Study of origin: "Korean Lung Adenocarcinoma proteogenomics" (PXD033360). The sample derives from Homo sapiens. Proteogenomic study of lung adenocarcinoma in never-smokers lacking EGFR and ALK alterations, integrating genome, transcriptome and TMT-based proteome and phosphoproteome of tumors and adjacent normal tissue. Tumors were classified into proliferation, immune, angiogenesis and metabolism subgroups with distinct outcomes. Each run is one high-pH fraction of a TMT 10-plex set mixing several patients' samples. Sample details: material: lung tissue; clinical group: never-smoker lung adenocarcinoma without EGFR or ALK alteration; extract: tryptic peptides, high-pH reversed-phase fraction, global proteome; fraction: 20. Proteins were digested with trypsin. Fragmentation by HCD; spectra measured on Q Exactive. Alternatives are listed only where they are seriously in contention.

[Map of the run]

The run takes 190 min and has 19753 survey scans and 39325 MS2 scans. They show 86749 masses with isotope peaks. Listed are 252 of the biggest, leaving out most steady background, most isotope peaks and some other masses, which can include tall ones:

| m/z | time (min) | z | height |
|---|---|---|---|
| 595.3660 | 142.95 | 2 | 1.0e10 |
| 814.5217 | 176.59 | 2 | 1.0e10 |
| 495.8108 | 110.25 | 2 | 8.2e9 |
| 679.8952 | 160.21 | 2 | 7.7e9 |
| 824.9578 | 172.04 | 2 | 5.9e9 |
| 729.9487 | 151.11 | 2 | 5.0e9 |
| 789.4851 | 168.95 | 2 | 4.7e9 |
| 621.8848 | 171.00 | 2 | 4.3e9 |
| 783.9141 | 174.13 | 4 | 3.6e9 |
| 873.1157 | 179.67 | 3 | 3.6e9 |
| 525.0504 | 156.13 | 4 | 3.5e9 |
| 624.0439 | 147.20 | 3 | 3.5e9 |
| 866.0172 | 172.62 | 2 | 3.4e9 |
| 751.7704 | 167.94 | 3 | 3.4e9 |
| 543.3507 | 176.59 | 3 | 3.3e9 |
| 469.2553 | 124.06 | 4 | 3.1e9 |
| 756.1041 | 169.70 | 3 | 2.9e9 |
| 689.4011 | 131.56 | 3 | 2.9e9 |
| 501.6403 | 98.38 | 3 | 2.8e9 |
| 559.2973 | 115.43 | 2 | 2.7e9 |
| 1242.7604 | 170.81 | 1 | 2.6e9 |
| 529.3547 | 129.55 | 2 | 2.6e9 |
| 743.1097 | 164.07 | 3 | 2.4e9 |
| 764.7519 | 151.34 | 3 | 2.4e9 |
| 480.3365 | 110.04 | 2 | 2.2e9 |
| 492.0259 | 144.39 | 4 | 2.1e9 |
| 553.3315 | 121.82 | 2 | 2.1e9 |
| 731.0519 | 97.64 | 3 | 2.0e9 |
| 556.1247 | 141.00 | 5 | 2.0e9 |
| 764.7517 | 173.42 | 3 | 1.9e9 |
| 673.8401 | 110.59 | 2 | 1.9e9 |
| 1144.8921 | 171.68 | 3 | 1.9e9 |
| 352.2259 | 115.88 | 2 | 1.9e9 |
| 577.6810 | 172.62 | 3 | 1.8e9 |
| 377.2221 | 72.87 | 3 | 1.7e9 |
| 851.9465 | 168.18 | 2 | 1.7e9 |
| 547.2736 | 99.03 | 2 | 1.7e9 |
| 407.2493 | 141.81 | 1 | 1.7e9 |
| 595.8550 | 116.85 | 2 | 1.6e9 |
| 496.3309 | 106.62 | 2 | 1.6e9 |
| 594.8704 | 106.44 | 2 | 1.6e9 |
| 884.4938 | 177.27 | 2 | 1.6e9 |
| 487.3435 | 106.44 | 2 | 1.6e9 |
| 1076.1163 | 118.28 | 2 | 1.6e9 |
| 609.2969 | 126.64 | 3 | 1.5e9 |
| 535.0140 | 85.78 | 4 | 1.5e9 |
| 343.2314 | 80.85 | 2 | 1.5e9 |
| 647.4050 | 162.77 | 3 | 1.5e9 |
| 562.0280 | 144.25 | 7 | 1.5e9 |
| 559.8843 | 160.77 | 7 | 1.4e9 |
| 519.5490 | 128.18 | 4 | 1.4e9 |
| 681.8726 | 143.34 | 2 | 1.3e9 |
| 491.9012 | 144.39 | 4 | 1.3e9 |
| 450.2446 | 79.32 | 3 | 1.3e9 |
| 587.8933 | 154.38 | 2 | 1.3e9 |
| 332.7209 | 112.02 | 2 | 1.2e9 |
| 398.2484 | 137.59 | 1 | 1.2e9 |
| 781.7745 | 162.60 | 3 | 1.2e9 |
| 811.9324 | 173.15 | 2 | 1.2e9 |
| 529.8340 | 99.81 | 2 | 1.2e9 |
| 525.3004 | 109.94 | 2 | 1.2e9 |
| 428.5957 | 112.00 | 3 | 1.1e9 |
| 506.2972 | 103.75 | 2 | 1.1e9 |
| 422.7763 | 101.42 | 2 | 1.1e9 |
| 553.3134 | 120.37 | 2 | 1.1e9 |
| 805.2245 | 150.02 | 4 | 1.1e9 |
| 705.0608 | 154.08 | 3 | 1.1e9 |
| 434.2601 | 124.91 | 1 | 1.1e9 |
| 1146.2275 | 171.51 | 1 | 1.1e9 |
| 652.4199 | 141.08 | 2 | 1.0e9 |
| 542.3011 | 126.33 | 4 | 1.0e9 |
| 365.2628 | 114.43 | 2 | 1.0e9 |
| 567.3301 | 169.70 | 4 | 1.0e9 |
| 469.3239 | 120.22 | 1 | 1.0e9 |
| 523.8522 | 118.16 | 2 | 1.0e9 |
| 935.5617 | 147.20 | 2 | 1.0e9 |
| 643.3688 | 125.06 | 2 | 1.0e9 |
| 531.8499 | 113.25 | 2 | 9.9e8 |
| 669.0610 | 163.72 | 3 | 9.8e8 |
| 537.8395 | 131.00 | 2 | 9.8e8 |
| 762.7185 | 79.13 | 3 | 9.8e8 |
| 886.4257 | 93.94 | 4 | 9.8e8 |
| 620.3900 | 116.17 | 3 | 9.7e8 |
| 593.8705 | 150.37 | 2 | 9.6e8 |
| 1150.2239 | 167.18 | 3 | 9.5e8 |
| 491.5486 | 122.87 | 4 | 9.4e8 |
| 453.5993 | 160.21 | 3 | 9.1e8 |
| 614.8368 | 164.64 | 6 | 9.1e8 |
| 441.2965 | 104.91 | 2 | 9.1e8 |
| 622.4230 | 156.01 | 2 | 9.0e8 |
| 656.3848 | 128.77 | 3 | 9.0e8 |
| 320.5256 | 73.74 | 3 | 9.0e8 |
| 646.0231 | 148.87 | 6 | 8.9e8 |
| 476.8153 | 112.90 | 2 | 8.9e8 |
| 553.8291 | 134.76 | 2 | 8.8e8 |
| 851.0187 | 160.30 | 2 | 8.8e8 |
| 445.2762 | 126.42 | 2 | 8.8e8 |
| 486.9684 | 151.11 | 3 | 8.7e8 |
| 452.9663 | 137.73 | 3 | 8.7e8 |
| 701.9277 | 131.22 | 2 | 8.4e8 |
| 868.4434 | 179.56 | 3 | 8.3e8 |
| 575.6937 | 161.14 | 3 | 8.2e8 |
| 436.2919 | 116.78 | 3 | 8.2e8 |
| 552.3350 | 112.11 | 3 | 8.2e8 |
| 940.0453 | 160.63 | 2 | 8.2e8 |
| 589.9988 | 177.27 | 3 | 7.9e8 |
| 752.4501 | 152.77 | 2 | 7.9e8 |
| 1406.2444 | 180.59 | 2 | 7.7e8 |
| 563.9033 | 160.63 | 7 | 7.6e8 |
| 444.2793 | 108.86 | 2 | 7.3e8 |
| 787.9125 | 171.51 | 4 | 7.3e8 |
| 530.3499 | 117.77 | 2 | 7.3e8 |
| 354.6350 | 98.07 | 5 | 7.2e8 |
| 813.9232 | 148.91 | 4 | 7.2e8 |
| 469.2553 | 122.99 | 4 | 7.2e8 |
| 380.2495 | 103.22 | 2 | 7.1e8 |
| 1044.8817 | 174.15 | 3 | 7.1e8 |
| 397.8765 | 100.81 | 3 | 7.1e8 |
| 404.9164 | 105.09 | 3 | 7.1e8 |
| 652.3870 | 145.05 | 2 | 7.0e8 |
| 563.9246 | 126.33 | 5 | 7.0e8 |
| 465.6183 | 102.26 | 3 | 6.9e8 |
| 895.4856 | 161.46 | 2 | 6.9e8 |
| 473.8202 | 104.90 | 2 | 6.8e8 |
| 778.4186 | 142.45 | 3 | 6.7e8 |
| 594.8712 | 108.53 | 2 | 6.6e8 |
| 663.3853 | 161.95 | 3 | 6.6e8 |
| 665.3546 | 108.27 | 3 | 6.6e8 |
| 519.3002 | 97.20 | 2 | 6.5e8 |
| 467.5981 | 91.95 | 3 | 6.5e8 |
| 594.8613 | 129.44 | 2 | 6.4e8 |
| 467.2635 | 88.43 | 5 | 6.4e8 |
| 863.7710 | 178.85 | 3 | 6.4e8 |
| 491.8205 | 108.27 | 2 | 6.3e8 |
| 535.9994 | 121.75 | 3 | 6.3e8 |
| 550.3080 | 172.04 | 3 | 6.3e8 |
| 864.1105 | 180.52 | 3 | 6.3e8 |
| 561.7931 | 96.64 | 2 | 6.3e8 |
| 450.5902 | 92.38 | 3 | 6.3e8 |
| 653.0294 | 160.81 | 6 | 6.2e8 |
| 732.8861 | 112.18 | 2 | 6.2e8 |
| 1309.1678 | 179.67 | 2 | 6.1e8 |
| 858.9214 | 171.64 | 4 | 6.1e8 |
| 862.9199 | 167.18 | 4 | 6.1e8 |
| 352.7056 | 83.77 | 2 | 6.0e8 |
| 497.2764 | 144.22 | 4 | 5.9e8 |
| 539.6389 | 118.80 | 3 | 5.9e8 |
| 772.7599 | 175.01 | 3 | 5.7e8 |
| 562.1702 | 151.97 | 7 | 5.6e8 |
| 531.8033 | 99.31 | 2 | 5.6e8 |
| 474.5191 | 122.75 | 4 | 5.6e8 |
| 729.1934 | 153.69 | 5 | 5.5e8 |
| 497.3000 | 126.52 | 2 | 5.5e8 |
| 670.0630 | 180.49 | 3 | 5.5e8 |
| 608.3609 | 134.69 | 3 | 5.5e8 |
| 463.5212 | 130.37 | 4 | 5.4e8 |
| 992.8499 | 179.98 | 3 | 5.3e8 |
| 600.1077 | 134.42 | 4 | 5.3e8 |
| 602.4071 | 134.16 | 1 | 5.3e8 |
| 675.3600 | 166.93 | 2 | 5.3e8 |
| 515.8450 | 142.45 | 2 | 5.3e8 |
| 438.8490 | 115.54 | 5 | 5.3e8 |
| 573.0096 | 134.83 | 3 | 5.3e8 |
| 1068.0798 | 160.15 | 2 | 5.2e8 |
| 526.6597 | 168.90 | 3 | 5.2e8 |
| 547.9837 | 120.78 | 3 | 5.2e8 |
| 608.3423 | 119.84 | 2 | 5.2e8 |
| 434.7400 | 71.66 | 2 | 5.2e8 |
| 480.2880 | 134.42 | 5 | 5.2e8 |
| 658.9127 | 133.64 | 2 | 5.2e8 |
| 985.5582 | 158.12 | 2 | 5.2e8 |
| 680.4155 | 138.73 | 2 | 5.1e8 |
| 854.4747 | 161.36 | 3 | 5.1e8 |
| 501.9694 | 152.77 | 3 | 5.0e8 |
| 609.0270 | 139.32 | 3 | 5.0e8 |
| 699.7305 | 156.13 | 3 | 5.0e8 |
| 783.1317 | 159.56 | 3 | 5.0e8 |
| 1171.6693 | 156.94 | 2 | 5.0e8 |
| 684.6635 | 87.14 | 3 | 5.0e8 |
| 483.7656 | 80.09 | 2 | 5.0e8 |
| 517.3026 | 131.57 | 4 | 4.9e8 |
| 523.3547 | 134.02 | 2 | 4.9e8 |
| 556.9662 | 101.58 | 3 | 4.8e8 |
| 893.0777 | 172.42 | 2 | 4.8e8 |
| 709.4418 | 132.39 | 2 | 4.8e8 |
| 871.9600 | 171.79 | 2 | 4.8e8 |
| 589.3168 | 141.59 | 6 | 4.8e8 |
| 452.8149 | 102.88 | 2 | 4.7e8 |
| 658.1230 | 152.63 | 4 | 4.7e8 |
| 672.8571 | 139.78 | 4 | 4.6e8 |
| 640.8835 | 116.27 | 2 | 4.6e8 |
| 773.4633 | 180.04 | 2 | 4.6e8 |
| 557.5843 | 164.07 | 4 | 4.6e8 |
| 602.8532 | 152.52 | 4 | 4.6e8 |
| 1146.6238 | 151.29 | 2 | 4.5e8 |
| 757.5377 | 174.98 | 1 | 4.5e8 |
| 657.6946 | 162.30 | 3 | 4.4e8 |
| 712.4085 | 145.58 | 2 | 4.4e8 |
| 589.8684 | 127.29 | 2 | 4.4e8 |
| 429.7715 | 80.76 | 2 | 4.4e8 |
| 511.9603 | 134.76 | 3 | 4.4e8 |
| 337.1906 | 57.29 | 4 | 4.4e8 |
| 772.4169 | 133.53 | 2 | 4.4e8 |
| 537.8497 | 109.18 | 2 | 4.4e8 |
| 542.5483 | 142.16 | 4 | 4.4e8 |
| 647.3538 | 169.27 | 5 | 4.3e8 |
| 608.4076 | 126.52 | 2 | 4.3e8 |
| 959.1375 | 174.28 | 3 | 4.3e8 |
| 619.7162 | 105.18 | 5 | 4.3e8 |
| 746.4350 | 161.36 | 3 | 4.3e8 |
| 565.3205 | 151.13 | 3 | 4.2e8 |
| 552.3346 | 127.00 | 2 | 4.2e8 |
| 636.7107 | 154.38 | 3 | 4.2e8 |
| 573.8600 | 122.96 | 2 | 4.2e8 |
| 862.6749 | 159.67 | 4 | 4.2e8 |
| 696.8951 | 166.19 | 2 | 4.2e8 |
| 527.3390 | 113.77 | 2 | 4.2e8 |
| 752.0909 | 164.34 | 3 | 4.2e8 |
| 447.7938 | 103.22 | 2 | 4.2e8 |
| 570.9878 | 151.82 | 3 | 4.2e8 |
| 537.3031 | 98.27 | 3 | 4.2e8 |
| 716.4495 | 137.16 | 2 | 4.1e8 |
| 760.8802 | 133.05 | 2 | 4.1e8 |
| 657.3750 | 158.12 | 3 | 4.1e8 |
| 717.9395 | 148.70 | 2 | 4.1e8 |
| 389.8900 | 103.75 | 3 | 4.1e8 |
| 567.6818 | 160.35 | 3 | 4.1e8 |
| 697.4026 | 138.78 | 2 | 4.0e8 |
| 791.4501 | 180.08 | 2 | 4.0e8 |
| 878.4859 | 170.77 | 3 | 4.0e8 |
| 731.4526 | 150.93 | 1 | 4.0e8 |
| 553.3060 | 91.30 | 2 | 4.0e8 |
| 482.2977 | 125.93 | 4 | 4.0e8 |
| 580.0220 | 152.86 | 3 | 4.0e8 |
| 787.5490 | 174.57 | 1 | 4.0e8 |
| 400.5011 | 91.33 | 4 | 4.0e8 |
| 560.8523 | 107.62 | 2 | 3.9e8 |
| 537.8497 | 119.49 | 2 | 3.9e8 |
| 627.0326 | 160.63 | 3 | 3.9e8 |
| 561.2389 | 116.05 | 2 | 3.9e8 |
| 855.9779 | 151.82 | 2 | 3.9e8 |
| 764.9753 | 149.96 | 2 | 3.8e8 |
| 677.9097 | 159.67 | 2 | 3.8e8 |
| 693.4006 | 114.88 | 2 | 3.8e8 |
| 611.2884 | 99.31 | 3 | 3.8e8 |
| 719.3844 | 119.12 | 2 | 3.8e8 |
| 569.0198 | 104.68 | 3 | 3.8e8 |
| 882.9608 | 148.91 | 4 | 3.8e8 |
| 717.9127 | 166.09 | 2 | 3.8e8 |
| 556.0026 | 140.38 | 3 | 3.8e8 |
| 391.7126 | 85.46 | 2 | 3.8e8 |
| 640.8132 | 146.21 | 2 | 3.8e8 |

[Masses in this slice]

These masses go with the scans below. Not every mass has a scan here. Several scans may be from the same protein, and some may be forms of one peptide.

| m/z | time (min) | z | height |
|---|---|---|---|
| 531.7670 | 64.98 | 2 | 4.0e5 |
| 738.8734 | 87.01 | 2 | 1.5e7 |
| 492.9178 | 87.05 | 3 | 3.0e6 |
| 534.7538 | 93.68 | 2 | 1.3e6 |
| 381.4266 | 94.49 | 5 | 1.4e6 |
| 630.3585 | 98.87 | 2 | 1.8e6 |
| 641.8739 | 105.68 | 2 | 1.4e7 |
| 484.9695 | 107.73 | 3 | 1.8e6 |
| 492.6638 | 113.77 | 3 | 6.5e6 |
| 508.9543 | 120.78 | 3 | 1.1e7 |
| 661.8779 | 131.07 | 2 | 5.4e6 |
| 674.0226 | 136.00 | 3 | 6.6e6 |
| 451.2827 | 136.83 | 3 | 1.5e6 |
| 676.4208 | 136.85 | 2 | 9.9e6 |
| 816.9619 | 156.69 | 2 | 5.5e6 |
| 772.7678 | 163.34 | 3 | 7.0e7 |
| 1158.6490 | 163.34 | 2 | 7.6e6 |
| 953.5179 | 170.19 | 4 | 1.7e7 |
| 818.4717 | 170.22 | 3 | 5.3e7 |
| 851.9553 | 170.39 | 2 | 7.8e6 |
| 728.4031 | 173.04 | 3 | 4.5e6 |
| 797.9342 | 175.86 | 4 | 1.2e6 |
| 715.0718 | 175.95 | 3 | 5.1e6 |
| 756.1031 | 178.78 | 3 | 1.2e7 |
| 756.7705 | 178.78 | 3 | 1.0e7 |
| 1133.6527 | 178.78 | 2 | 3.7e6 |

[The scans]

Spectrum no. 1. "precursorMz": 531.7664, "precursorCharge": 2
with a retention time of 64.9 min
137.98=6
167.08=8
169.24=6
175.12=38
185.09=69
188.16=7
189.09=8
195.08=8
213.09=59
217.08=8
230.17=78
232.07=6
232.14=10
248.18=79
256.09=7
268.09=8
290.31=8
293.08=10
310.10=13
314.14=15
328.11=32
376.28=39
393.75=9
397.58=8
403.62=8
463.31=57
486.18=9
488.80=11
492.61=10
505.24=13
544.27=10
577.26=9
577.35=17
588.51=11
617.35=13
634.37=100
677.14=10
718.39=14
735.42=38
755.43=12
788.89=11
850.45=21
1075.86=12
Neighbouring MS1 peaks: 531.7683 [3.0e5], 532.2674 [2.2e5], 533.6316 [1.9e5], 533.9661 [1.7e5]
Best hit: DPDTGNSK[TMT6plex] (confidence 99%)
Source protein: Splicing factor 3B subunit 4 (SF3B4, Q15427)
Peak labels: 185.09 -> a2; 189.09 -> int. DT-CO; 195.08 -> b2-H2O; 213.09 -> b2; 217.08 -> int. DT; 230.17 -> tag ion; 310.10 -> b3-H2O; 314.14 -> int. PDT; 328.11 -> b3; 376.28 -> y1; 463.31 -> y2; 486.18 -> b5; 577.35 -> y3; 617.35 -> y4-NH3; 634.37 -> y4; 718.39 -> y5-NH3; 735.42 -> y5; 850.45 -> y6

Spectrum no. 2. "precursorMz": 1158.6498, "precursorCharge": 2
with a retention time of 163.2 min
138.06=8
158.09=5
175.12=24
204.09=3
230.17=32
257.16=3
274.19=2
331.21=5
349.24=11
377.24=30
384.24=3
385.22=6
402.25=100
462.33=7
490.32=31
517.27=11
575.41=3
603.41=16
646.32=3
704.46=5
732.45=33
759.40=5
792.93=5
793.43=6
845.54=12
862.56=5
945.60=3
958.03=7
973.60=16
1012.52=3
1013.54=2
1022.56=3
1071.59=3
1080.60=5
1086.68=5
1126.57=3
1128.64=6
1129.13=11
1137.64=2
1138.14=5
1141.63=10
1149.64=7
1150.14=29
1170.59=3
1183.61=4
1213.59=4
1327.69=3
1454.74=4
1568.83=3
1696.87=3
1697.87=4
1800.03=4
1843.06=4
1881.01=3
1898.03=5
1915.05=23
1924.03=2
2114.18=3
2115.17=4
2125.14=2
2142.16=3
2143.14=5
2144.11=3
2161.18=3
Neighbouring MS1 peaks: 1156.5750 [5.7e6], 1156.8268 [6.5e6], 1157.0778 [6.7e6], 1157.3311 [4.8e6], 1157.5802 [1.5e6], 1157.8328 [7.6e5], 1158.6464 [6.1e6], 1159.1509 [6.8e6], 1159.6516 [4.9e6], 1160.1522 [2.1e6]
Best hit: [TMT6plex]-FLLELQISNNRLEDAGVR (confidence 99%)
Source protein: Ribonuclease inhibitor (RNH1, P13489)
Peak labels: 158.09 -> y1-NH3; 175.12 -> y1; 230.17 -> tag ion; 257.16 -> y2-NH3; 274.19 -> y2; 331.21 -> y3; 349.24 -> a1; 377.24 -> b1; 384.24 -> y4-H2O; 385.22 -> y4-NH3; 402.25 -> y4; 462.33 -> a2; 490.32 -> b2; 517.27 -> y5; 575.41 -> a3; 603.41 -> b3; 646.32 -> y6; 704.46 -> a4; 732.45 -> b4; 759.40 -> y7; 792.93 -> y14++; 793.43 -> y14++ isotope; 845.54 -> b5; 945.60 -> a6; 958.03 -> b14++; 973.60 -> b6; 1012.52 -> y9-NH3; 1013.54 -> b16-NH3++; 1071.59 -> b17++; 1086.68 -> b7; 1126.57 -> y10-NH3; 1149.64 -> precursor-H2O++; 1150.14 -> precursor-NH3++; 1213.59 -> y11-NH3; 1454.74 -> y13-NH3; 1696.87 -> y15-NH3; 1697.87 -> y15-NH3 isotope; 1800.03 -> b13; 1898.03 -> b14-NH3; 1915.05 -> b14; 2125.14 -> b17-NH3

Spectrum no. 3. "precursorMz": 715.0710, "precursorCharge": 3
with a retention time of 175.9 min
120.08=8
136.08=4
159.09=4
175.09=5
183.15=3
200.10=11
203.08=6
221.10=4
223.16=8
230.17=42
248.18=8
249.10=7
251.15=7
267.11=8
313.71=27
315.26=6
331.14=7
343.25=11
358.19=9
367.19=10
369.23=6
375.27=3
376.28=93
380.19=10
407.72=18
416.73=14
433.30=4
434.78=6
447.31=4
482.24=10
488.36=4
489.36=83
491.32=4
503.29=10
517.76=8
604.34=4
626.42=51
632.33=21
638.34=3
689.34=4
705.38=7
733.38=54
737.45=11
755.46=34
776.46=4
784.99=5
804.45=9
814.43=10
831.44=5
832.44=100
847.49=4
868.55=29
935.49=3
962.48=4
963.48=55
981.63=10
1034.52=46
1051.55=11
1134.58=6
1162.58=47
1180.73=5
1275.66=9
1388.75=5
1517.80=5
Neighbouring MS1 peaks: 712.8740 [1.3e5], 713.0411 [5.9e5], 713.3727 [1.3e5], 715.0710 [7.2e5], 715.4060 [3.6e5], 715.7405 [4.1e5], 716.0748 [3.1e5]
Best hit: [TMT6plex]-LC[Carbamidomethyl]ETVMAQILEHLK[TMT6plex] (confidence 99%)
Source protein: VPS35 endosomal protein-sorting factor-like (VPS35L, Q7Z3J2)
Peak labels: 175.09 -> int. MA-CO; 200.10 -> int. AQ; 203.08 -> int. MA; 223.16 -> int. HL-CO; 230.17 -> tag ion; 249.10 -> int. EH-H2O; 251.15 -> int. HL; 267.11 -> int. EH; 313.71 -> y3++; 315.26 -> a1; 331.14 -> int. MAQ; 343.25 -> b1; 369.23 -> y4-H2O++; 376.28 -> y1; 380.19 -> int. LEH; 434.78 -> y5++; 489.36 -> y2; 491.32 -> y6++; 503.29 -> b2; 604.34 -> a3; 626.42 -> y3; 632.33 -> b3; 705.38 -> a4; 733.38 -> b4; 737.45 -> y4-H2O; 755.46 -> y4; 804.45 -> a5; 814.43 -> b5-H2O; 832.44 -> b5; 868.55 -> y5; 935.49 -> a6; 963.48 -> b6; 981.63 -> y6; 1034.52 -> b7; 1134.58 -> a8; 1162.58 -> b8; 1180.73 -> y8; 1275.66 -> b9; 1388.75 -> b10; 1517.80 -> b11

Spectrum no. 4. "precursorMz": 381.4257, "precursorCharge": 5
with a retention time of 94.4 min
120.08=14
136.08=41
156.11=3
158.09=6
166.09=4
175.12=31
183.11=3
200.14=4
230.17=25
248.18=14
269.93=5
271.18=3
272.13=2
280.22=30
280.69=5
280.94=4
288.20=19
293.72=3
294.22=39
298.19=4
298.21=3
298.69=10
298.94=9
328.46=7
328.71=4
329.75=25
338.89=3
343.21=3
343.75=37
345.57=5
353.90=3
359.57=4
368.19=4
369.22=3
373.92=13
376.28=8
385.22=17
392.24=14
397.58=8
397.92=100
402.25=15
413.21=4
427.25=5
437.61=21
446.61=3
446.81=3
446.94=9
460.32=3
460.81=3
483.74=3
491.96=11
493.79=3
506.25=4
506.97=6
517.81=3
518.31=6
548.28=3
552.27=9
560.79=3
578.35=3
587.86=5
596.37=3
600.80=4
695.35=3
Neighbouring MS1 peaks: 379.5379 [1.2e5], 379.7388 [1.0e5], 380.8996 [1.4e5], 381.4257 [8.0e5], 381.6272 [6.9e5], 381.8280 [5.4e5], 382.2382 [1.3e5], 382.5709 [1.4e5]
Best hit: [TMT6plex]-K[TMT6plex]VPHRDFYNIR (confidence 99%)
Source protein: AMP deaminase 2 (AMPD2, Q01433)
Peak labels: 120.08 -> imm. F; 136.08 -> imm. Y; 158.09 -> y1-NH3; 175.12 -> y1; 230.17 -> tag ion; 271.18 -> y2-NH3; 272.13 -> int. RD; 288.20 -> y2; 294.22 -> b1++; 343.75 -> b2++; 359.57 -> b5+++; 385.22 -> y3-NH3; 397.92 -> b6+++; 402.25 -> y3; 446.94 -> b7+++; 460.81 -> b4++; 483.74 -> y7-NH3++; 506.25 -> int. PHRD; 548.28 -> y4-NH3; 552.27 -> y8-NH3++; 560.79 -> y8++; 587.86 -> b6-NH3++; 596.37 -> b6++; 600.80 -> y9-NH3++; 695.35 -> y5-NH3

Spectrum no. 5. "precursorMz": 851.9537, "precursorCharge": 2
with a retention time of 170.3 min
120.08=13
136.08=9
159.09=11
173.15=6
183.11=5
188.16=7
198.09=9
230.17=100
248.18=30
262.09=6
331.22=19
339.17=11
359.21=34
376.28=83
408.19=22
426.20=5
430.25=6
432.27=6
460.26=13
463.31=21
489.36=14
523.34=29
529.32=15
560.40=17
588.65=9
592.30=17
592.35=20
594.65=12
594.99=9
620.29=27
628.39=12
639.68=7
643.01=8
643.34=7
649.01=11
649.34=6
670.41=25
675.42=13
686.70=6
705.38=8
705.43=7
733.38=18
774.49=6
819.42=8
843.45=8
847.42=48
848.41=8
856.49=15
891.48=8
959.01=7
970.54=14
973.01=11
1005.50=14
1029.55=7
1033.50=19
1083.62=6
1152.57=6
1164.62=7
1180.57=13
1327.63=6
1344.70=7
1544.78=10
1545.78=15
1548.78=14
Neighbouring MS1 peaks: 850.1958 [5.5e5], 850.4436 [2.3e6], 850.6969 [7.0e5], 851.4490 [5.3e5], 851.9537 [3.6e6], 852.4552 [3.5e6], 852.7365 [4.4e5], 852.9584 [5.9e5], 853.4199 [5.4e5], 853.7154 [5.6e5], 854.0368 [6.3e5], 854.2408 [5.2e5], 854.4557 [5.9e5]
Best hit: [TMT6plex]-ETC[Carbamidomethyl]LNWFFK[TMT6plex] (confidence 99%)
Source protein: VPS35 endosomal protein-sorting factor-like (VPS35L, Q7Z3J2)
Peak labels: 120.08 -> imm. F; 159.09 -> imm. W; 230.17 -> tag ion; 262.09 -> int. TC[Carbamidomethyl]; 331.22 -> a1; 359.21 -> b1; 376.28 -> y1; 432.27 -> a2; 460.26 -> b2; 523.34 -> y2; 592.30 -> a3; 620.29 -> b3; 670.41 -> y3; 705.38 -> a4; 733.38 -> b4; 819.42 -> a5; 843.45 -> precursor-NH3++; 847.42 -> b5; 856.49 -> y4; 970.54 -> y5; 1005.50 -> a6; 1033.50 -> b6; 1083.62 -> y6; 1152.57 -> a7; 1180.57 -> b7; 1327.63 -> b8; 1344.70 -> y8

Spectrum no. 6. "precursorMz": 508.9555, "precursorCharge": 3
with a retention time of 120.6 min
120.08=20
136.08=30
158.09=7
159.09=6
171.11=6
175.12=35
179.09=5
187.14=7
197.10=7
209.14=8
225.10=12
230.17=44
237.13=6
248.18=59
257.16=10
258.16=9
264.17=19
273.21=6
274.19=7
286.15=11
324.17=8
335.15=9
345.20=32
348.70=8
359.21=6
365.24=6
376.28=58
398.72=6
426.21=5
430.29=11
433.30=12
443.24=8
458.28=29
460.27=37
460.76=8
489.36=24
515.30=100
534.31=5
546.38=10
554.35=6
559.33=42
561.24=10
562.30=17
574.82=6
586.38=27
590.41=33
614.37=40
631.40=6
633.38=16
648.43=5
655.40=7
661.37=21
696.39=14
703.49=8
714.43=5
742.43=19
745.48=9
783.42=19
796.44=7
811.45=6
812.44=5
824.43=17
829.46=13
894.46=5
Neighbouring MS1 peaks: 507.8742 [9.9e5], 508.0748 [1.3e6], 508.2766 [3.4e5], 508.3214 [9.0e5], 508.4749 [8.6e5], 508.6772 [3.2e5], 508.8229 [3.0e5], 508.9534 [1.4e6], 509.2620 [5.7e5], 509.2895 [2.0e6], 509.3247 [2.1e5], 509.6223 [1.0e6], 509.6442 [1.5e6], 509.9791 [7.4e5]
Best hit: [TMT6plex]-DIGVQSHVWVR (confidence 99%)
Source protein: Diacylglycerol kinase alpha (DGKA, P23743)
Peak labels: 158.09 -> y1-NH3; 159.09 -> imm. W; 171.11 -> int. IG; 175.12 -> y1; 197.10 -> int. SH-CO; 209.14 -> int. HV-CO; 225.10 -> int. SH; 230.17 -> tag ion; 237.13 -> int. HV; 257.16 -> y2-NH3; 258.16 -> int. VW-CO; 274.19 -> y2; 286.15 -> int. VW; 324.17 -> int. SHV; 345.20 -> b1; 348.70 -> y5++; 430.29 -> a2; 443.24 -> y3-NH3; 458.28 -> b2; 460.27 -> y3; 515.30 -> b3; 559.33 -> y4; 586.38 -> a4; 614.37 -> b4; 696.39 -> y5; 714.43 -> a5; 742.43 -> b5; 783.42 -> y6; 811.45 -> b6-H2O; 829.46 -> b6; 894.46 -> y7-NH3

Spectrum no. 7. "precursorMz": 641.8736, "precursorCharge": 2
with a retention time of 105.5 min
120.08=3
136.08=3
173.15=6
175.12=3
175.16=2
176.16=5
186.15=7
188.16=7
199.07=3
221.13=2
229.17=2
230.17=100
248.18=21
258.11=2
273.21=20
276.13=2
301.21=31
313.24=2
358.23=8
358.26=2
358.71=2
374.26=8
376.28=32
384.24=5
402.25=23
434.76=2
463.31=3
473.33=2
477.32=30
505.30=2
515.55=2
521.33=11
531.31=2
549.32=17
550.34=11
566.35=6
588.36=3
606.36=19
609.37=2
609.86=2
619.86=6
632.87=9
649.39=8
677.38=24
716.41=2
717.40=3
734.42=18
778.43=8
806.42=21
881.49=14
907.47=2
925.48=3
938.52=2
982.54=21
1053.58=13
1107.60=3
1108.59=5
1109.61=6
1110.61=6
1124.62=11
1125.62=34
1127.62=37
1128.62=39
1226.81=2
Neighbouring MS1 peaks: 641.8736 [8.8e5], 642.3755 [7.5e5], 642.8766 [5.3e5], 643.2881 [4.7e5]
Best hit: [TMT6plex]-ATFQETK[TMT6plex] (confidence 99%)
Source protein: Integrin alpha-X (ITGAX, P20702)
Peak labels: 120.08 -> imm. F; 230.17 -> tag ion; 258.11 -> int. QE; 273.21 -> a1; 276.13 -> int. FQ; 301.21 -> b1; 358.26 -> y1-H2O; 358.71 -> y4-H2O++; 374.26 -> a2; 376.28 -> y1; 384.24 -> b2-H2O; 402.25 -> b2; 477.32 -> y2; 521.33 -> a3; 531.31 -> b3-H2O; 549.32 -> b3; 588.36 -> y3-H2O; 606.36 -> y3; 632.87 -> precursor-H2O++; 649.39 -> a4; 677.38 -> b4; 716.41 -> y4-H2O; 717.40 -> y4-NH3; 734.42 -> y4; 778.43 -> a5; 806.42 -> b5; 881.49 -> y5; 907.47 -> b6; 982.54 -> y6

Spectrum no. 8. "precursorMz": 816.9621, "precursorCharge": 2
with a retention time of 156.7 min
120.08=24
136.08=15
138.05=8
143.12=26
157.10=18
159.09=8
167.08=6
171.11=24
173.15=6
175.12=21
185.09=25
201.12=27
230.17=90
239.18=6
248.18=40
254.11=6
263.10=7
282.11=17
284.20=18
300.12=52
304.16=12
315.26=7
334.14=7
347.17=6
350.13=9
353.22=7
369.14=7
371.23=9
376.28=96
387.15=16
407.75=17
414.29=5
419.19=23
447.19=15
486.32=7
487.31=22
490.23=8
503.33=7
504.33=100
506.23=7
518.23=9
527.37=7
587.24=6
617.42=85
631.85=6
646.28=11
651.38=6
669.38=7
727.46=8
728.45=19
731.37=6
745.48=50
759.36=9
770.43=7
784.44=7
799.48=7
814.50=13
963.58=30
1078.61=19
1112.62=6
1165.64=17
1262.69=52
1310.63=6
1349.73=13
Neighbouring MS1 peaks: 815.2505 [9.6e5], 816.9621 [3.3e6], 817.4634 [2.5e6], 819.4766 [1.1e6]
Best hit: GLISPSDFAQLQK[TMT6plex] (confidence 99%)
Source protein: Diacylglycerol kinase alpha (DGKA, P23743)
Peak labels: 120.08 -> imm. F; 143.12 -> a2; 157.10 -> int. SP-CO; 167.08 -> int. SP-H2O; 171.11 -> b2; 185.09 -> int. SP; 201.12 -> int. IS; 230.17 -> tag ion; 263.10 -> int. DF; 282.11 -> int. PSD-H2O; 284.20 -> b3; 300.12 -> int. PSD; 334.14 -> int. DFA; 347.17 -> int. FAQ; 350.13 -> int. SDF; 353.22 -> b4-H2O; 371.23 -> b4; 376.28 -> y1; 387.15 -> int. SPSD; 447.19 -> int. PSDF; 486.32 -> y2-H2O; 487.31 -> y2-NH3; 504.33 -> y2; 518.23 -> int. PSDFA; 617.42 -> y3; 631.85 -> y9++; 646.28 -> int. PSDFAQ; 727.46 -> y4-H2O; 728.45 -> y4-NH3; 745.48 -> y4; 799.48 -> y5-NH3; 963.58 -> y6; 1078.61 -> y7; 1165.64 -> y8; 1262.69 -> y9; 1349.73 -> y10

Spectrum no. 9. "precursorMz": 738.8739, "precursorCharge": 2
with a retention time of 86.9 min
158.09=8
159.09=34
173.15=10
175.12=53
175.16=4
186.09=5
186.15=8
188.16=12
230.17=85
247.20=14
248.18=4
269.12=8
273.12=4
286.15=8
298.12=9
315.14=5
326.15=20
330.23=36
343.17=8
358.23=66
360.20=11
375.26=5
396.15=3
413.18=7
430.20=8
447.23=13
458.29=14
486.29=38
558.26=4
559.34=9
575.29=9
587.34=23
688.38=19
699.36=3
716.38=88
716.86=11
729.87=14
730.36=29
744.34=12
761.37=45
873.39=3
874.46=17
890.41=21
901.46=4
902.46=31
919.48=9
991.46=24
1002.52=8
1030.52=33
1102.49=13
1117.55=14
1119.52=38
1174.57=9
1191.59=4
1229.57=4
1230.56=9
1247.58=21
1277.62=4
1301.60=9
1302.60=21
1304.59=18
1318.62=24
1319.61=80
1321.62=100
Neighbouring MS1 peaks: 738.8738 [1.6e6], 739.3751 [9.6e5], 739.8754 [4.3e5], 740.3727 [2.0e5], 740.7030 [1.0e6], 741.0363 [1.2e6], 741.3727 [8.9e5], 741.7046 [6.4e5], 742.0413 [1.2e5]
Best hit: [TMT6plex]-QQTEWQSGQR (confidence 99%)
Source protein: Apolipoprotein E (APOE, P02649)
Peak labels: 158.09 -> y1-NH3; 159.09 -> imm. W; 175.12 -> y1; 186.09 -> int. GQ; 230.17 -> tag ion; 273.12 -> int. QSG; 286.15 -> y2-NH3; 315.14 -> int. WQ; 330.23 -> a1; 343.17 -> y3-NH3; 358.23 -> b1; 360.20 -> y3; 430.20 -> y4-NH3; 447.23 -> y4; 458.29 -> a2; 486.29 -> b2; 558.26 -> y5-NH3; 559.34 -> a3; 575.29 -> y5; 587.34 -> b3; 688.38 -> a4; 699.36 -> b4-NH3; 716.38 -> b4; 729.87 -> precursor-H2O++; 730.36 -> precursor-NH3++; 744.34 -> y6-NH3; 761.37 -> y6; 873.39 -> y7-NH3; 874.46 -> a5; 890.41 -> y7; 902.46 -> b5; 991.46 -> y8; 1002.52 -> a6; 1030.52 -> b6; 1102.49 -> y9-NH3; 1117.55 -> b7; 1119.52 -> y9; 1174.57 -> b8

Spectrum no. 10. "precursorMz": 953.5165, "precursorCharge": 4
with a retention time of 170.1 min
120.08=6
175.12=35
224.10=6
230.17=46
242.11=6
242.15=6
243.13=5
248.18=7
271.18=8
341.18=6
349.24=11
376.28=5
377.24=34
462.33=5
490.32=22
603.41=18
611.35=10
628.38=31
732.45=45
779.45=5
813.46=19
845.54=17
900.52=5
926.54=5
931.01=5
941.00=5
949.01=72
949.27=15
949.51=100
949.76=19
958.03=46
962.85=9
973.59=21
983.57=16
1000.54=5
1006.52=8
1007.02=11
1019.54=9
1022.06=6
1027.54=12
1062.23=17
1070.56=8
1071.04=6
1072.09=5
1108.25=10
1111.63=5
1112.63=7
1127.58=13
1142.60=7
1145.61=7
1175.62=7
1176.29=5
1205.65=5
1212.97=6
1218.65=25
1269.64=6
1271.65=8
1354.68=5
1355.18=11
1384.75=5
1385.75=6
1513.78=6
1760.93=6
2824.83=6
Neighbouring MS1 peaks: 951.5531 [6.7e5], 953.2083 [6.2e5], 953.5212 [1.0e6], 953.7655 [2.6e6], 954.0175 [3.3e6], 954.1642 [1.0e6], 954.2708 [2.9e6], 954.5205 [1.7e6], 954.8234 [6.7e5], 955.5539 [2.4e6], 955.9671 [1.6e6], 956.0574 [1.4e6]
Relative to scan 2, this peptide measures about 1494.75 Da heavier. The peaks in common include scan 2's b1, b2, b3, b4, b5, b6, b14++ and y1.
Best hit: [TMT6plex]-FLLELQISNNRLEDAGVRELC[Carbamidomethyl]QGLGQPGSVLR (confidence 99%)
Source protein: Ribonuclease inhibitor (RNH1, P13489)
Peak labels: 120.08 -> imm. F; 175.12 -> y1; 224.10 -> int. PGS-H2O; 230.17 -> tag ion; 242.11 -> int. PGS; 242.15 -> int. LQ; 243.13 -> int. LE; 271.18 -> y2-NH3; 341.18 -> int. PGSV; 349.24 -> a1; 377.24 -> b1; 462.33 -> a2; 490.32 -> b2; 603.41 -> b3; 611.35 -> y6-NH3; 628.38 -> y6; 732.45 -> b4; 779.45 -> b11++; 813.46 -> y8; 845.54 -> b5; 900.52 -> b13++; 926.54 -> y9; 949.01 -> y18++; 949.27 -> precursor-NH3++++; 949.51 -> b14-NH3++; 958.03 -> b14++; 973.59 -> b6; 983.57 -> y10; 1006.52 -> y19++; 1007.02 -> y19++ isotope; 1022.06 -> b16++; 1071.04 -> y20++; 1111.63 -> y11; 1112.63 -> y11 isotope; 1127.58 -> y21++; 1145.61 -> y31+++; 1271.65 -> y12; 1354.68 -> y25-NH3++; 1355.18 -> y25-NH3++ isotope; 1384.75 -> y13; 1385.75 -> y13 isotope; 1513.78 -> y14

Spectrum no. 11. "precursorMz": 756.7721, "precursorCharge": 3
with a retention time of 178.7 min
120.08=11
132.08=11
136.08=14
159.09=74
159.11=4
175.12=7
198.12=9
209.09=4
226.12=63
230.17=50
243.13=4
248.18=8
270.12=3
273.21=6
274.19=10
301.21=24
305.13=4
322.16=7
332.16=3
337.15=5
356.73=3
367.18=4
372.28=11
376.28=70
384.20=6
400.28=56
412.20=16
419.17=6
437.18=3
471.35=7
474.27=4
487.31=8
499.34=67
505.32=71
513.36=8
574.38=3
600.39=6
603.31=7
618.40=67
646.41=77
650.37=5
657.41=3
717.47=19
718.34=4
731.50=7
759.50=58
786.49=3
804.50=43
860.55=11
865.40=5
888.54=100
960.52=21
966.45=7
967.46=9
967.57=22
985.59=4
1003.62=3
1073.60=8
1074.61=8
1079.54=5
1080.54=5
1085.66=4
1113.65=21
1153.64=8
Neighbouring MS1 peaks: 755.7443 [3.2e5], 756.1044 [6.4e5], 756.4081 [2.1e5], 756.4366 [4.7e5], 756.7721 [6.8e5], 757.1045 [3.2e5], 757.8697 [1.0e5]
Best hit: [TMT6plex]-AVVFLEPQWYSVLEK[TMT6plex] at M+2 (confidence 99%)
Source protein: Low affinity immunoglobulin gamma Fc region receptor III-B (FCGR3B, O75015)
Peak labels: 120.08 -> imm. F; 136.08 -> imm. Y; 159.09 -> imm. W; 198.12 -> int. PQ-CO; 226.12 -> int. PQ; 230.17 -> tag ion; 243.13 -> int. LE; 273.21 -> a1; 301.21 -> b1; 372.28 -> a2; 376.28 -> y1; 400.28 -> b2; 412.20 -> int. PQW; 419.17 -> int. WYS-H2O; 437.18 -> int. WYS; 471.35 -> a3; 487.31 -> y2-H2O; 499.34 -> b3; 505.32 -> y2; 600.39 -> y3-H2O; 618.40 -> y3; 646.41 -> b4; 717.47 -> y4; 731.50 -> a5; 759.50 -> b5; 786.49 -> y5-H2O; 804.50 -> y5; 860.55 -> a6; 888.54 -> b6; 967.57 -> y6; 985.59 -> b7; 1085.66 -> a8; 1113.65 -> b8; 1153.64 -> y7

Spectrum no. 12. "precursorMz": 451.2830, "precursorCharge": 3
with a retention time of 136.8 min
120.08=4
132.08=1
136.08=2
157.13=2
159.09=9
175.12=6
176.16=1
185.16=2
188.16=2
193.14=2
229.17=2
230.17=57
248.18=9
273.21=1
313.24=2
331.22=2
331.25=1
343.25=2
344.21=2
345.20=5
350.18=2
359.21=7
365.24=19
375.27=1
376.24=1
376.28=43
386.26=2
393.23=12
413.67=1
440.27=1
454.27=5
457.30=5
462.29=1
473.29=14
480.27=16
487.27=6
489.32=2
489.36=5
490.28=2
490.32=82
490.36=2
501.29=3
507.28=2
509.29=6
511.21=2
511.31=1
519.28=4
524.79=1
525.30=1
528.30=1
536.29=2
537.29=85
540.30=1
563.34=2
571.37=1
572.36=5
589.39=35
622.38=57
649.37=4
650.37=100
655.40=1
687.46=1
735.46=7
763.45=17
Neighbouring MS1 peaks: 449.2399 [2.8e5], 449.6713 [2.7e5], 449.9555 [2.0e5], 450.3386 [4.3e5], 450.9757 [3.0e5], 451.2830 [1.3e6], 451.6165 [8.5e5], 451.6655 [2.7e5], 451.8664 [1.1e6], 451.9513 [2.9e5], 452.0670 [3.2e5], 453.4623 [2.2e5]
Best hit: [TMT6plex]-YSGLIVNK[TMT6plex] (confidence 99%)
Source protein: Dipeptidyl peptidase 9 (DPP9, Q86TI2)
Peak labels: 136.08 -> imm. Y; 230.17 -> tag ion; 365.24 -> a1; 376.28 -> y1; 393.23 -> b1; 473.29 -> y2-NH3; 480.27 -> b2; 490.32 -> y2; 509.29 -> a3; 519.28 -> b3-H2O; 537.29 -> b3; 571.37 -> y3-H2O; 572.36 -> y3-NH3; 589.39 -> y3; 622.38 -> a4; 650.37 -> b4; 735.46 -> a5; 763.45 -> b5

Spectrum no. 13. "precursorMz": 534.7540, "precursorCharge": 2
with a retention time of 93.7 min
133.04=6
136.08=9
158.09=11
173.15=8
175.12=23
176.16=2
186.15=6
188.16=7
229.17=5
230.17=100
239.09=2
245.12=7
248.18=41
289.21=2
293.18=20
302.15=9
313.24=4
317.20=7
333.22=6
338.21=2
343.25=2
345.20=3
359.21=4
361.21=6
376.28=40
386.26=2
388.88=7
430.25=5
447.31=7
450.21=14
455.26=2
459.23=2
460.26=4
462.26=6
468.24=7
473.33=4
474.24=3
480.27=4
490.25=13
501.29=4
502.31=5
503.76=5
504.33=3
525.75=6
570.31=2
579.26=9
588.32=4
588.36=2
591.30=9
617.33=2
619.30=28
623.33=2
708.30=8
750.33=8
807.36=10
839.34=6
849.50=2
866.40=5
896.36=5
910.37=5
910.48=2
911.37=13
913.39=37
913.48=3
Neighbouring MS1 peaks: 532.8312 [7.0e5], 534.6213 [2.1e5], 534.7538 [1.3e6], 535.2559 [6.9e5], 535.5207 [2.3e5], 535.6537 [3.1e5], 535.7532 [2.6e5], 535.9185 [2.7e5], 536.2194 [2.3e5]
Best hit: [TMT6plex]-MEEMGSR (confidence 99%)
Source protein: Apolipoprotein E (APOE, P02649)
Peak labels: 158.09 -> y1-NH3; 175.12 -> y1; 230.17 -> tag ion; 245.12 -> y2-NH3; 302.15 -> y3-NH3; 333.22 -> a1; 361.21 -> b1; 450.21 -> y4; 462.26 -> a2; 490.25 -> b2; 525.75 -> precursor-H2O++; 579.26 -> y5; 591.30 -> a3; 619.30 -> b3; 708.30 -> y6; 750.33 -> b4; 807.36 -> b5

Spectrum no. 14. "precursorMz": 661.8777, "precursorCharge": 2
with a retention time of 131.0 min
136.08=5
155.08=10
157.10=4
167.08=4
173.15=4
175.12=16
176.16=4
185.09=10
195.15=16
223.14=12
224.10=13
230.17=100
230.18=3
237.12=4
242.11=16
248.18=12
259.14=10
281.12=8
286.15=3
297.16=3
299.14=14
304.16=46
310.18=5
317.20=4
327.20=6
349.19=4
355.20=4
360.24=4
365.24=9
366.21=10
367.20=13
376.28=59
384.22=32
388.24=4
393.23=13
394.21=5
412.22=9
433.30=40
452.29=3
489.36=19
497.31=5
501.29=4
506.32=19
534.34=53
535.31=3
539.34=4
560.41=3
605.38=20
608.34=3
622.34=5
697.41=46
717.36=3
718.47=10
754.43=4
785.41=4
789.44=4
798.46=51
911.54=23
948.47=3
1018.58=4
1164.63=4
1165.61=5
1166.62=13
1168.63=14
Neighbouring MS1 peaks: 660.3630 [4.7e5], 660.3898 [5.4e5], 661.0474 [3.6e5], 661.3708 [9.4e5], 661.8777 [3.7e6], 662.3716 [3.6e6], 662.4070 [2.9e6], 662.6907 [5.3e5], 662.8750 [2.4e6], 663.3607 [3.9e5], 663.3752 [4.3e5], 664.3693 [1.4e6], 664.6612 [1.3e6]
Best hit: GPSGLLTYTGK[TMT6plex] (confidence 99%)
Source protein: NADH-cytochrome b5 reductase 1 (CYB5R1, Q9UHQ9)
Peak labels: 136.08 -> imm. Y; 155.08 -> b2; 157.10 -> int. PS-CO; 167.08 -> int. PS-H2O; 185.09 -> int. PS; 224.10 -> b3-H2O; 230.17 -> tag ion; 242.11 -> b3; 281.12 -> b4-H2O; 299.14 -> b4; 355.20 -> int. PSGL; 376.28 -> y1; 384.22 -> a5; 394.21 -> b5-H2O; 412.22 -> b5; 433.30 -> y2; 534.34 -> y3; 608.34 -> b7-H2O; 697.41 -> y4; 798.46 -> y5; 911.54 -> y6

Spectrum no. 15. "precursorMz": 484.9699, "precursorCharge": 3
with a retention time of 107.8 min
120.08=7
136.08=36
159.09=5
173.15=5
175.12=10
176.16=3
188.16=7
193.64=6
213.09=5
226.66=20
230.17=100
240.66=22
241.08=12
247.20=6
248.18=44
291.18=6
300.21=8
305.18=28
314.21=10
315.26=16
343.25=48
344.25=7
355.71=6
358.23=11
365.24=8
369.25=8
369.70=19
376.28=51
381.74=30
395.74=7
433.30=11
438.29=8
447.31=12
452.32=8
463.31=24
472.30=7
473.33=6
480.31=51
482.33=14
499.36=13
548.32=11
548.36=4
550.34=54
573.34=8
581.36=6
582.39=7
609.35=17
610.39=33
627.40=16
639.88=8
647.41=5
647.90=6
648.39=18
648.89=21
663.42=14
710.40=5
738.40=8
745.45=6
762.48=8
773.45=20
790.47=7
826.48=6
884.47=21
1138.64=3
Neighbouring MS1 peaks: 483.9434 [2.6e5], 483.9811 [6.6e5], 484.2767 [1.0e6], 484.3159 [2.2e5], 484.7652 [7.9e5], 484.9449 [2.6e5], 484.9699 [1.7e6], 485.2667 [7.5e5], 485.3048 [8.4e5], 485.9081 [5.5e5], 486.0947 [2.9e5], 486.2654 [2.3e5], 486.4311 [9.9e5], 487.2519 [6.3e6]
Best hit: [TMT6plex]-RLQYLSSK[TMT6plex] (confidence 99%)
Source protein: AMP deaminase 2 (AMPD2, Q01433)
Peak labels: 136.08 -> imm. Y; 193.64 -> b1++; 230.17 -> tag ion; 314.21 -> b3++; 376.28 -> y1; 395.74 -> b4++; 463.31 -> y2; 482.33 -> b2-NH3; 499.36 -> b2; 550.34 -> y3; 610.39 -> b3-NH3; 663.42 -> y4; 762.48 -> a4; 773.45 -> b4-NH3; 790.47 -> b4; 826.48 -> y5

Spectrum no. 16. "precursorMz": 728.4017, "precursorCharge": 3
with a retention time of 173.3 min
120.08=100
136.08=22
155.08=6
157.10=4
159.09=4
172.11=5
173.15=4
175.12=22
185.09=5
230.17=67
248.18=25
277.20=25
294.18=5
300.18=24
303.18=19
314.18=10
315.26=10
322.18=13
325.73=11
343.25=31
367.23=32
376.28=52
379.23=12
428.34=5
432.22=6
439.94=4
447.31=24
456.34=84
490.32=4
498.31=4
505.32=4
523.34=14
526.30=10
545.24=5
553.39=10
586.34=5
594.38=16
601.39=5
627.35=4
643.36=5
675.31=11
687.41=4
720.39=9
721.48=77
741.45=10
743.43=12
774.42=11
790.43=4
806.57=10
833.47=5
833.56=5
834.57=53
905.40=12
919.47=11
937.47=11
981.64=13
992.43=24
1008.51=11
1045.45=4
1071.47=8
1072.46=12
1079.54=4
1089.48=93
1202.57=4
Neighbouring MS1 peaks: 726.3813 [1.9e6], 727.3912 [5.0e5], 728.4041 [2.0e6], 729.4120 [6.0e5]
Best hit: [TMT6plex]-LLPPALFIPSTENEEQR (confidence 99%)
Source protein: Dipeptidyl peptidase 9 (DPP9, Q86TI2)
Peak labels: 120.08 -> imm. F; 157.10 -> int. PS-CO; 175.12 -> y1; 185.09 -> int. PS; 230.17 -> tag ion; 303.18 -> y2; 315.26 -> a1; 343.25 -> b1; 379.23 -> int. LPPA; 428.34 -> a2; 432.22 -> y3; 456.34 -> b2; 526.30 -> int. PPALF; 545.24 -> y9++; 553.39 -> b3; 675.31 -> y5; 721.48 -> b5; 806.57 -> a6; 834.57 -> b6; 905.40 -> y7; 981.64 -> b7; 992.43 -> y8; 1071.47 -> y9-H2O; 1072.46 -> y9-NH3; 1089.48 -> y9; 1202.57 -> y10

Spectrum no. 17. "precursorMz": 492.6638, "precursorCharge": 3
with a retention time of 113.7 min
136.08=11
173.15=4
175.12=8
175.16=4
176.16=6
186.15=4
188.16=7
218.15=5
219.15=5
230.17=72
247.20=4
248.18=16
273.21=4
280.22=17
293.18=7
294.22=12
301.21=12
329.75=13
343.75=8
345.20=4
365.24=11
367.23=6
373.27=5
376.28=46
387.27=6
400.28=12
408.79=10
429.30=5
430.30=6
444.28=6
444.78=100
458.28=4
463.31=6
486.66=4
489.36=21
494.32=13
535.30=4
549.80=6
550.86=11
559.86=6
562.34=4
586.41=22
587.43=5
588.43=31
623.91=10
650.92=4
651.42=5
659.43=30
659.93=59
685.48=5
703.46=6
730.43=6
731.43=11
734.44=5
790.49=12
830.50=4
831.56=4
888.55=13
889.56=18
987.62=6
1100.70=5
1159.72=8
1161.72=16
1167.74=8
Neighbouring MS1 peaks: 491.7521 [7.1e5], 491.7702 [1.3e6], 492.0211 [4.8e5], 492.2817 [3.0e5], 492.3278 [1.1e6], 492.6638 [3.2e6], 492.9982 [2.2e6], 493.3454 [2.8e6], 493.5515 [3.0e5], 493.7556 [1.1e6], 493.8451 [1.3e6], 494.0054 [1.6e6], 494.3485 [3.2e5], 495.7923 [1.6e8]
Best hit: [TMT6plex]-K[TMT6plex]VSDVLK[TMT6plex] (confidence 99%)
Source protein: Diacylglycerol kinase alpha (DGKA, P23743)
Peak labels: 230.17 -> tag ion; 294.22 -> b1++; 343.75 -> b2++; 376.28 -> y1; 387.27 -> b3++; 444.78 -> b4++; 486.66 -> precursor-H2O+++; 489.36 -> y2; 494.32 -> b5++; 550.86 -> b6++; 587.43 -> b1; 588.43 -> y3; 703.46 -> y4; 790.49 -> y5; 888.55 -> b4; 889.56 -> y6; 987.62 -> b5; 1100.70 -> b6

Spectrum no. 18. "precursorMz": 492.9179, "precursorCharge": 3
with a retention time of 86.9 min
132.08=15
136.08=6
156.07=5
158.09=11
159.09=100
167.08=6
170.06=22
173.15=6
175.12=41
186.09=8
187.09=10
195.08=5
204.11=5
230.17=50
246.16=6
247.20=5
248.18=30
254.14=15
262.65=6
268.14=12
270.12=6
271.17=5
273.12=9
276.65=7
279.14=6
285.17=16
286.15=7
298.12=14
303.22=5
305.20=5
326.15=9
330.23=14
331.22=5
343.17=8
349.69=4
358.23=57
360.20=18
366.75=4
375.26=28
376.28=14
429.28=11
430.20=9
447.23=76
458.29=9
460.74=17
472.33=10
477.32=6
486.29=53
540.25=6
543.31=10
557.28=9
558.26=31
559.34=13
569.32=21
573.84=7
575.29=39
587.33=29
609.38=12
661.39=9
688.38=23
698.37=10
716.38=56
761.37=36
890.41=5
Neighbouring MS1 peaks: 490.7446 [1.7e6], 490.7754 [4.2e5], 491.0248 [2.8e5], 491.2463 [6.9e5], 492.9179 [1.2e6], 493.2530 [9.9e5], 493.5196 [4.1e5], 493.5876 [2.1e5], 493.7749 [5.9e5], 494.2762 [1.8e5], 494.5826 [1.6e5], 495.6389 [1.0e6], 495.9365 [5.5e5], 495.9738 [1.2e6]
The same neutral mass as scan 9, in a different charge state and at about the same time. Recurring here: scan 9's b3, b4, y1, y3, y4, y5, y6 and y7.
Best hit: [TMT6plex]-QQTEWQSGQR (confidence 99%)
Source protein: Apolipoprotein E (APOE, P02649)
Peak labels: 158.09 -> y1-NH3; 159.09 -> imm. W; 175.12 -> y1; 186.09 -> int. GQ; 230.17 -> tag ion; 273.12 -> int. QSG; 279.14 -> y5-H2O++; 285.17 -> y2-H2O; 286.15 -> y2-NH3; 330.23 -> a1; 343.17 -> y3-NH3; 358.23 -> b1; 360.20 -> y3; 430.20 -> y4-NH3; 447.23 -> y4; 458.29 -> a2; 486.29 -> b2; 557.28 -> y5-H2O; 558.26 -> y5-NH3; 559.34 -> a3; 569.32 -> b3-H2O; 575.29 -> y5; 587.33 -> b3; 688.38 -> a4; 698.37 -> b4-H2O; 716.38 -> b4; 761.37 -> y6; 890.41 -> y7

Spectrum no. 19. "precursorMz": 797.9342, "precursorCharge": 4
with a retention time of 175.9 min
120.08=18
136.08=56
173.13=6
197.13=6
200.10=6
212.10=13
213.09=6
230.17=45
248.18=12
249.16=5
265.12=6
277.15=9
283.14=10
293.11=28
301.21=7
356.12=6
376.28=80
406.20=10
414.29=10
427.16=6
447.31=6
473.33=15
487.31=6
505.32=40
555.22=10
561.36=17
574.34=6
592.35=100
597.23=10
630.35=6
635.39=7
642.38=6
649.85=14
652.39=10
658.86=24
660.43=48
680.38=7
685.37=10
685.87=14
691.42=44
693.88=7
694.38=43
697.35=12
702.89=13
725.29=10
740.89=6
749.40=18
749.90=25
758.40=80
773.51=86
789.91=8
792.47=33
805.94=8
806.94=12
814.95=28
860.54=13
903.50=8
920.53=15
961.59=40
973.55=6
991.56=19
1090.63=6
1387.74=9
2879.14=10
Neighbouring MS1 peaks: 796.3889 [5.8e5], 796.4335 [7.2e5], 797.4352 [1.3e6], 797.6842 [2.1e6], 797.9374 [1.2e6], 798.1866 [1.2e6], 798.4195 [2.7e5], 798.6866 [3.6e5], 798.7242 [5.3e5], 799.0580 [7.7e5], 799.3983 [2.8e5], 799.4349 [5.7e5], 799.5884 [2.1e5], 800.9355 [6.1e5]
Best hit: [TMT6plex]-ALFVISM[Oxidation]SDNGAQIYELVAQTVSEK[TMT6plex] at M+1 (confidence 80%); or [TMT6plex]-ALFVISM[Oxidation]SDN[Deamidated]GAQIYELVAQTVSEK[TMT6plex] (confidence 15%)
Source protein: Rho guanine nucleotide exchange factor 12 (ARHGEF12, Q9NZN5)
Peak labels (top candidate): 120.08 -> imm. F; 136.08 -> imm. Y; 200.10 -> int. AQ; 230.17 -> tag ion; 249.16 -> int. IY-CO; 265.12 -> int. YE-CO; 277.15 -> int. IY; 293.11 -> int. YE; 301.21 -> b1; 376.28 -> y1; 406.20 -> int. IYE; 414.29 -> b2; 487.31 -> y2-H2O; 505.32 -> y2; 561.36 -> b3; 574.34 -> y3-H2O; 592.35 -> y3; 660.43 -> b4; 691.42 -> y4; 773.51 -> b5; 792.47 -> y5; 860.54 -> b6; 903.50 -> y6-NH3; 920.53 -> y6; 973.55 -> y7-H2O; 991.56 -> y7; 1090.63 -> y8; 1387.74 -> b12-CH4SO

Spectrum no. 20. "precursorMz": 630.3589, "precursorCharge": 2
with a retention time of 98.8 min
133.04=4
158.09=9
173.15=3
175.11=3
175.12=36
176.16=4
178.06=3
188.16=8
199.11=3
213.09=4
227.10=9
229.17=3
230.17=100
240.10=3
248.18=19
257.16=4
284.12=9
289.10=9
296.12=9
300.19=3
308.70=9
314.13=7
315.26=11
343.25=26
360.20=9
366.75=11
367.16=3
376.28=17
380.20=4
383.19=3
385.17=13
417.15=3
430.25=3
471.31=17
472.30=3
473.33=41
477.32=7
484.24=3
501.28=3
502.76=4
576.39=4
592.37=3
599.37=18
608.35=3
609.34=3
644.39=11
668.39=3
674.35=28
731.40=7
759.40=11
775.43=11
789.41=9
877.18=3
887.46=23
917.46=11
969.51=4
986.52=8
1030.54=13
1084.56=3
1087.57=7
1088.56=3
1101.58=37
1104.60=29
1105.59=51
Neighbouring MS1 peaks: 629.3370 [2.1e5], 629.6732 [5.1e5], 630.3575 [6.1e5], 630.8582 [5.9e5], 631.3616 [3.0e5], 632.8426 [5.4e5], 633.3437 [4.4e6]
Best hit: [TMT6plex]-LQQC[Carbamidomethyl]QVVR (confidence 99%)
Source protein: Ribonuclease inhibitor (RNH1, P13489)
Peak labels: 133.04 -> imm. C(cam); 158.09 -> y1-NH3; 175.12 -> y1; 230.17 -> tag ion; 257.16 -> y2-NH3; 315.26 -> a1; 343.25 -> b1; 417.15 -> int. QQC[Carbamidomethyl]; 471.31 -> b2; 599.37 -> b3; 731.40 -> a4; 759.40 -> b4; 789.41 -> y6; 887.46 -> b5; 917.46 -> y7; 969.51 -> b6-NH3; 986.52 -> b6

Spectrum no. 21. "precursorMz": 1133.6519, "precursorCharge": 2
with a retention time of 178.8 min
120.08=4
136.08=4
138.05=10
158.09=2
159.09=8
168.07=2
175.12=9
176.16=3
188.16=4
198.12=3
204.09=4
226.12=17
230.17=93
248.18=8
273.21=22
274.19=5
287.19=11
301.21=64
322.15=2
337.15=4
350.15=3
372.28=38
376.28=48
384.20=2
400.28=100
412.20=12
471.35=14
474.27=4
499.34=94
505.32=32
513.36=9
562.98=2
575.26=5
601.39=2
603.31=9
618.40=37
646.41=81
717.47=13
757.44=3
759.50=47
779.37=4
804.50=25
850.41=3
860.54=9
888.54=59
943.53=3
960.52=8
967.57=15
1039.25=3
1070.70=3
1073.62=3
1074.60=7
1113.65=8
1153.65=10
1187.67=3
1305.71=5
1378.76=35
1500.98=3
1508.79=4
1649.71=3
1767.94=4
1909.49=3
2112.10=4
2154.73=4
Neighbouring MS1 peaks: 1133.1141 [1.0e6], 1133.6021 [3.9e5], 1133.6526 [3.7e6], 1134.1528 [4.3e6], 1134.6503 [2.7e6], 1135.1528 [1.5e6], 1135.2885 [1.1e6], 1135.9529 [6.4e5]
Best hit: [TMT6plex]-AVVFLEPQWYSVLEK[TMT6plex] (confidence 99%)
Source protein: Low affinity immunoglobulin gamma Fc region receptor III-B (FCGR3B, O75015)
Peak labels: 120.08 -> imm. F; 136.08 -> imm. Y; 159.09 -> imm. W; 198.12 -> int. PQ-CO; 226.12 -> int. PQ; 230.17 -> tag ion; 273.21 -> a1; 301.21 -> b1; 372.28 -> a2; 376.28 -> y1; 400.28 -> b2; 412.20 -> int. PQW; 471.35 -> a3; 499.34 -> b3; 505.32 -> y2; 575.26 -> int. PQWY; 618.40 -> y3; 646.41 -> b4; 717.47 -> y4; 759.50 -> b5; 804.50 -> y5; 860.54 -> a6; 888.54 -> b6; 967.57 -> y6; 1113.65 -> b8; 1153.65 -> y7; 1378.76 -> y9; 1767.94 -> y12

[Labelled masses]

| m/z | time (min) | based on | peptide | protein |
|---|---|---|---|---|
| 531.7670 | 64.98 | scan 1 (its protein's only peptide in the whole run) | DPDTGNSK[TMT6plex] | SF3B4 (rests on one peptide) |
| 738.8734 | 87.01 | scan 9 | [TMT6plex]-QQTEWQSGQR | APOE |
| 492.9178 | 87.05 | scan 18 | [TMT6plex]-QQTEWQSGQR | APOE |
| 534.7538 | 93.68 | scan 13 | [TMT6plex]-MEEMGSR | APOE |
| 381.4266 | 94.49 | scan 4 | [TMT6plex]-K[TMT6plex]VPHRDFYNIR | AMPD2 |
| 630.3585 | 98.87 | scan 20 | [TMT6plex]-LQQC[Carbamidomethyl]QVVR | RNH1 |
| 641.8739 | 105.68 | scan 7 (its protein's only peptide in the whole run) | [TMT6plex]-ATFQETK[TMT6plex] | ITGAX (rests on one peptide) |
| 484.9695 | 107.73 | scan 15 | [TMT6plex]-RLQYLSSK[TMT6plex] | AMPD2 |
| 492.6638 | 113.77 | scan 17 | [TMT6plex]-K[TMT6plex]VSDVLK[TMT6plex] | DGKA |
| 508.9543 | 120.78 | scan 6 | [TMT6plex]-DIGVQSHVWVR | DGKA |
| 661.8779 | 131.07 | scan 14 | GPSGLLTYTGK[TMT6plex] | CYB5R1 |
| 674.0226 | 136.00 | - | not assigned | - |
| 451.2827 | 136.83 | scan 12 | [TMT6plex]-YSGLIVNK[TMT6plex] | DPP9 |
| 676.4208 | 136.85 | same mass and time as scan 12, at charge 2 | [TMT6plex]-YSGLIVNK[TMT6plex] | DPP9 |
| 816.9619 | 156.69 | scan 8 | GLISPSDFAQLQK[TMT6plex] | DGKA |
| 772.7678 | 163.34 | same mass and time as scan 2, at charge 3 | [TMT6plex]-FLLELQISNNRLEDAGVR | RNH1 |
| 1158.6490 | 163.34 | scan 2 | [TMT6plex]-FLLELQISNNRLEDAGVR | RNH1 |
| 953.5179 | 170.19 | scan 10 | [TMT6plex]-FLLELQISNNRLEDAGVRELC[Carbamidomethyl]QGLGQPGSVLR | RNH1 |
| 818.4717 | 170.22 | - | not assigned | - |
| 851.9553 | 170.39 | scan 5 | [TMT6plex]-ETC[Carbamidomethyl]LNWFFK[TMT6plex] | VPS35L |
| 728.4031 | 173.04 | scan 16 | [TMT6plex]-LLPPALFIPSTENEEQR | DPP9 |
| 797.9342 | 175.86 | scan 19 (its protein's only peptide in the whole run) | [TMT6plex]-ALFVISM[Oxidation]SDNGAQIYELVAQTVSEK[TMT6plex] at M+1 (uncertain) | ARHGEF12 (rests on one peptide) |
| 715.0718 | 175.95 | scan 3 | [TMT6plex]-LC[Carbamidomethyl]ETVMAQILEHLK[TMT6plex] | VPS35L |
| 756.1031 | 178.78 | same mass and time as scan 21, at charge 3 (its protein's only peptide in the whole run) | [TMT6plex]-AVVFLEPQWYSVLEK[TMT6plex] | FCGR3B (rests on one peptide) |
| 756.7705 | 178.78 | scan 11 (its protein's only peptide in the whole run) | [TMT6plex]-AVVFLEPQWYSVLEK[TMT6plex] at M+2 | FCGR3B (rests on one peptide) |
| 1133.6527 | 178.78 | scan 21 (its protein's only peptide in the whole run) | [TMT6plex]-AVVFLEPQWYSVLEK[TMT6plex] | FCGR3B (rests on one peptide) |

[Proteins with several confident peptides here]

- Scans 2, 10 and 20: 3 peptides of Ribonuclease inhibitor (RNH1, P13489). These scans cover residues 27-34 and 342-373 of its 461 residues.
- Scans 3 and 5: 2 peptides of VPS35 endosomal protein-sorting factor-like (VPS35L, Q7Z3J2). These scans cover residues 275-283 and 863-876 of its 963 residues.
- Scans 4 and 15: 2 peptides of AMP deaminase 2 (AMPD2, Q01433). These scans cover residues 324-331 and 349-359 of its 825 residues.
- Scans 6, 8 and 17: 3 peptides of Diacylglycerol kinase alpha (DGKA, P23743). These scans cover residues 6-18, 26-32 and 264-274 of its 735 residues.
- Scans 9, 13 and 18: 2 peptides of Apolipoprotein E (APOE, P02649). These scans cover residues 34-43 and 236-242 of its 317 residues.
- Scans 12 and 16: 2 peptides of Dipeptidyl peptidase 9 (DPP9, Q86TI2). These scans cover residues 44-51 and 380-396 of its 863 residues.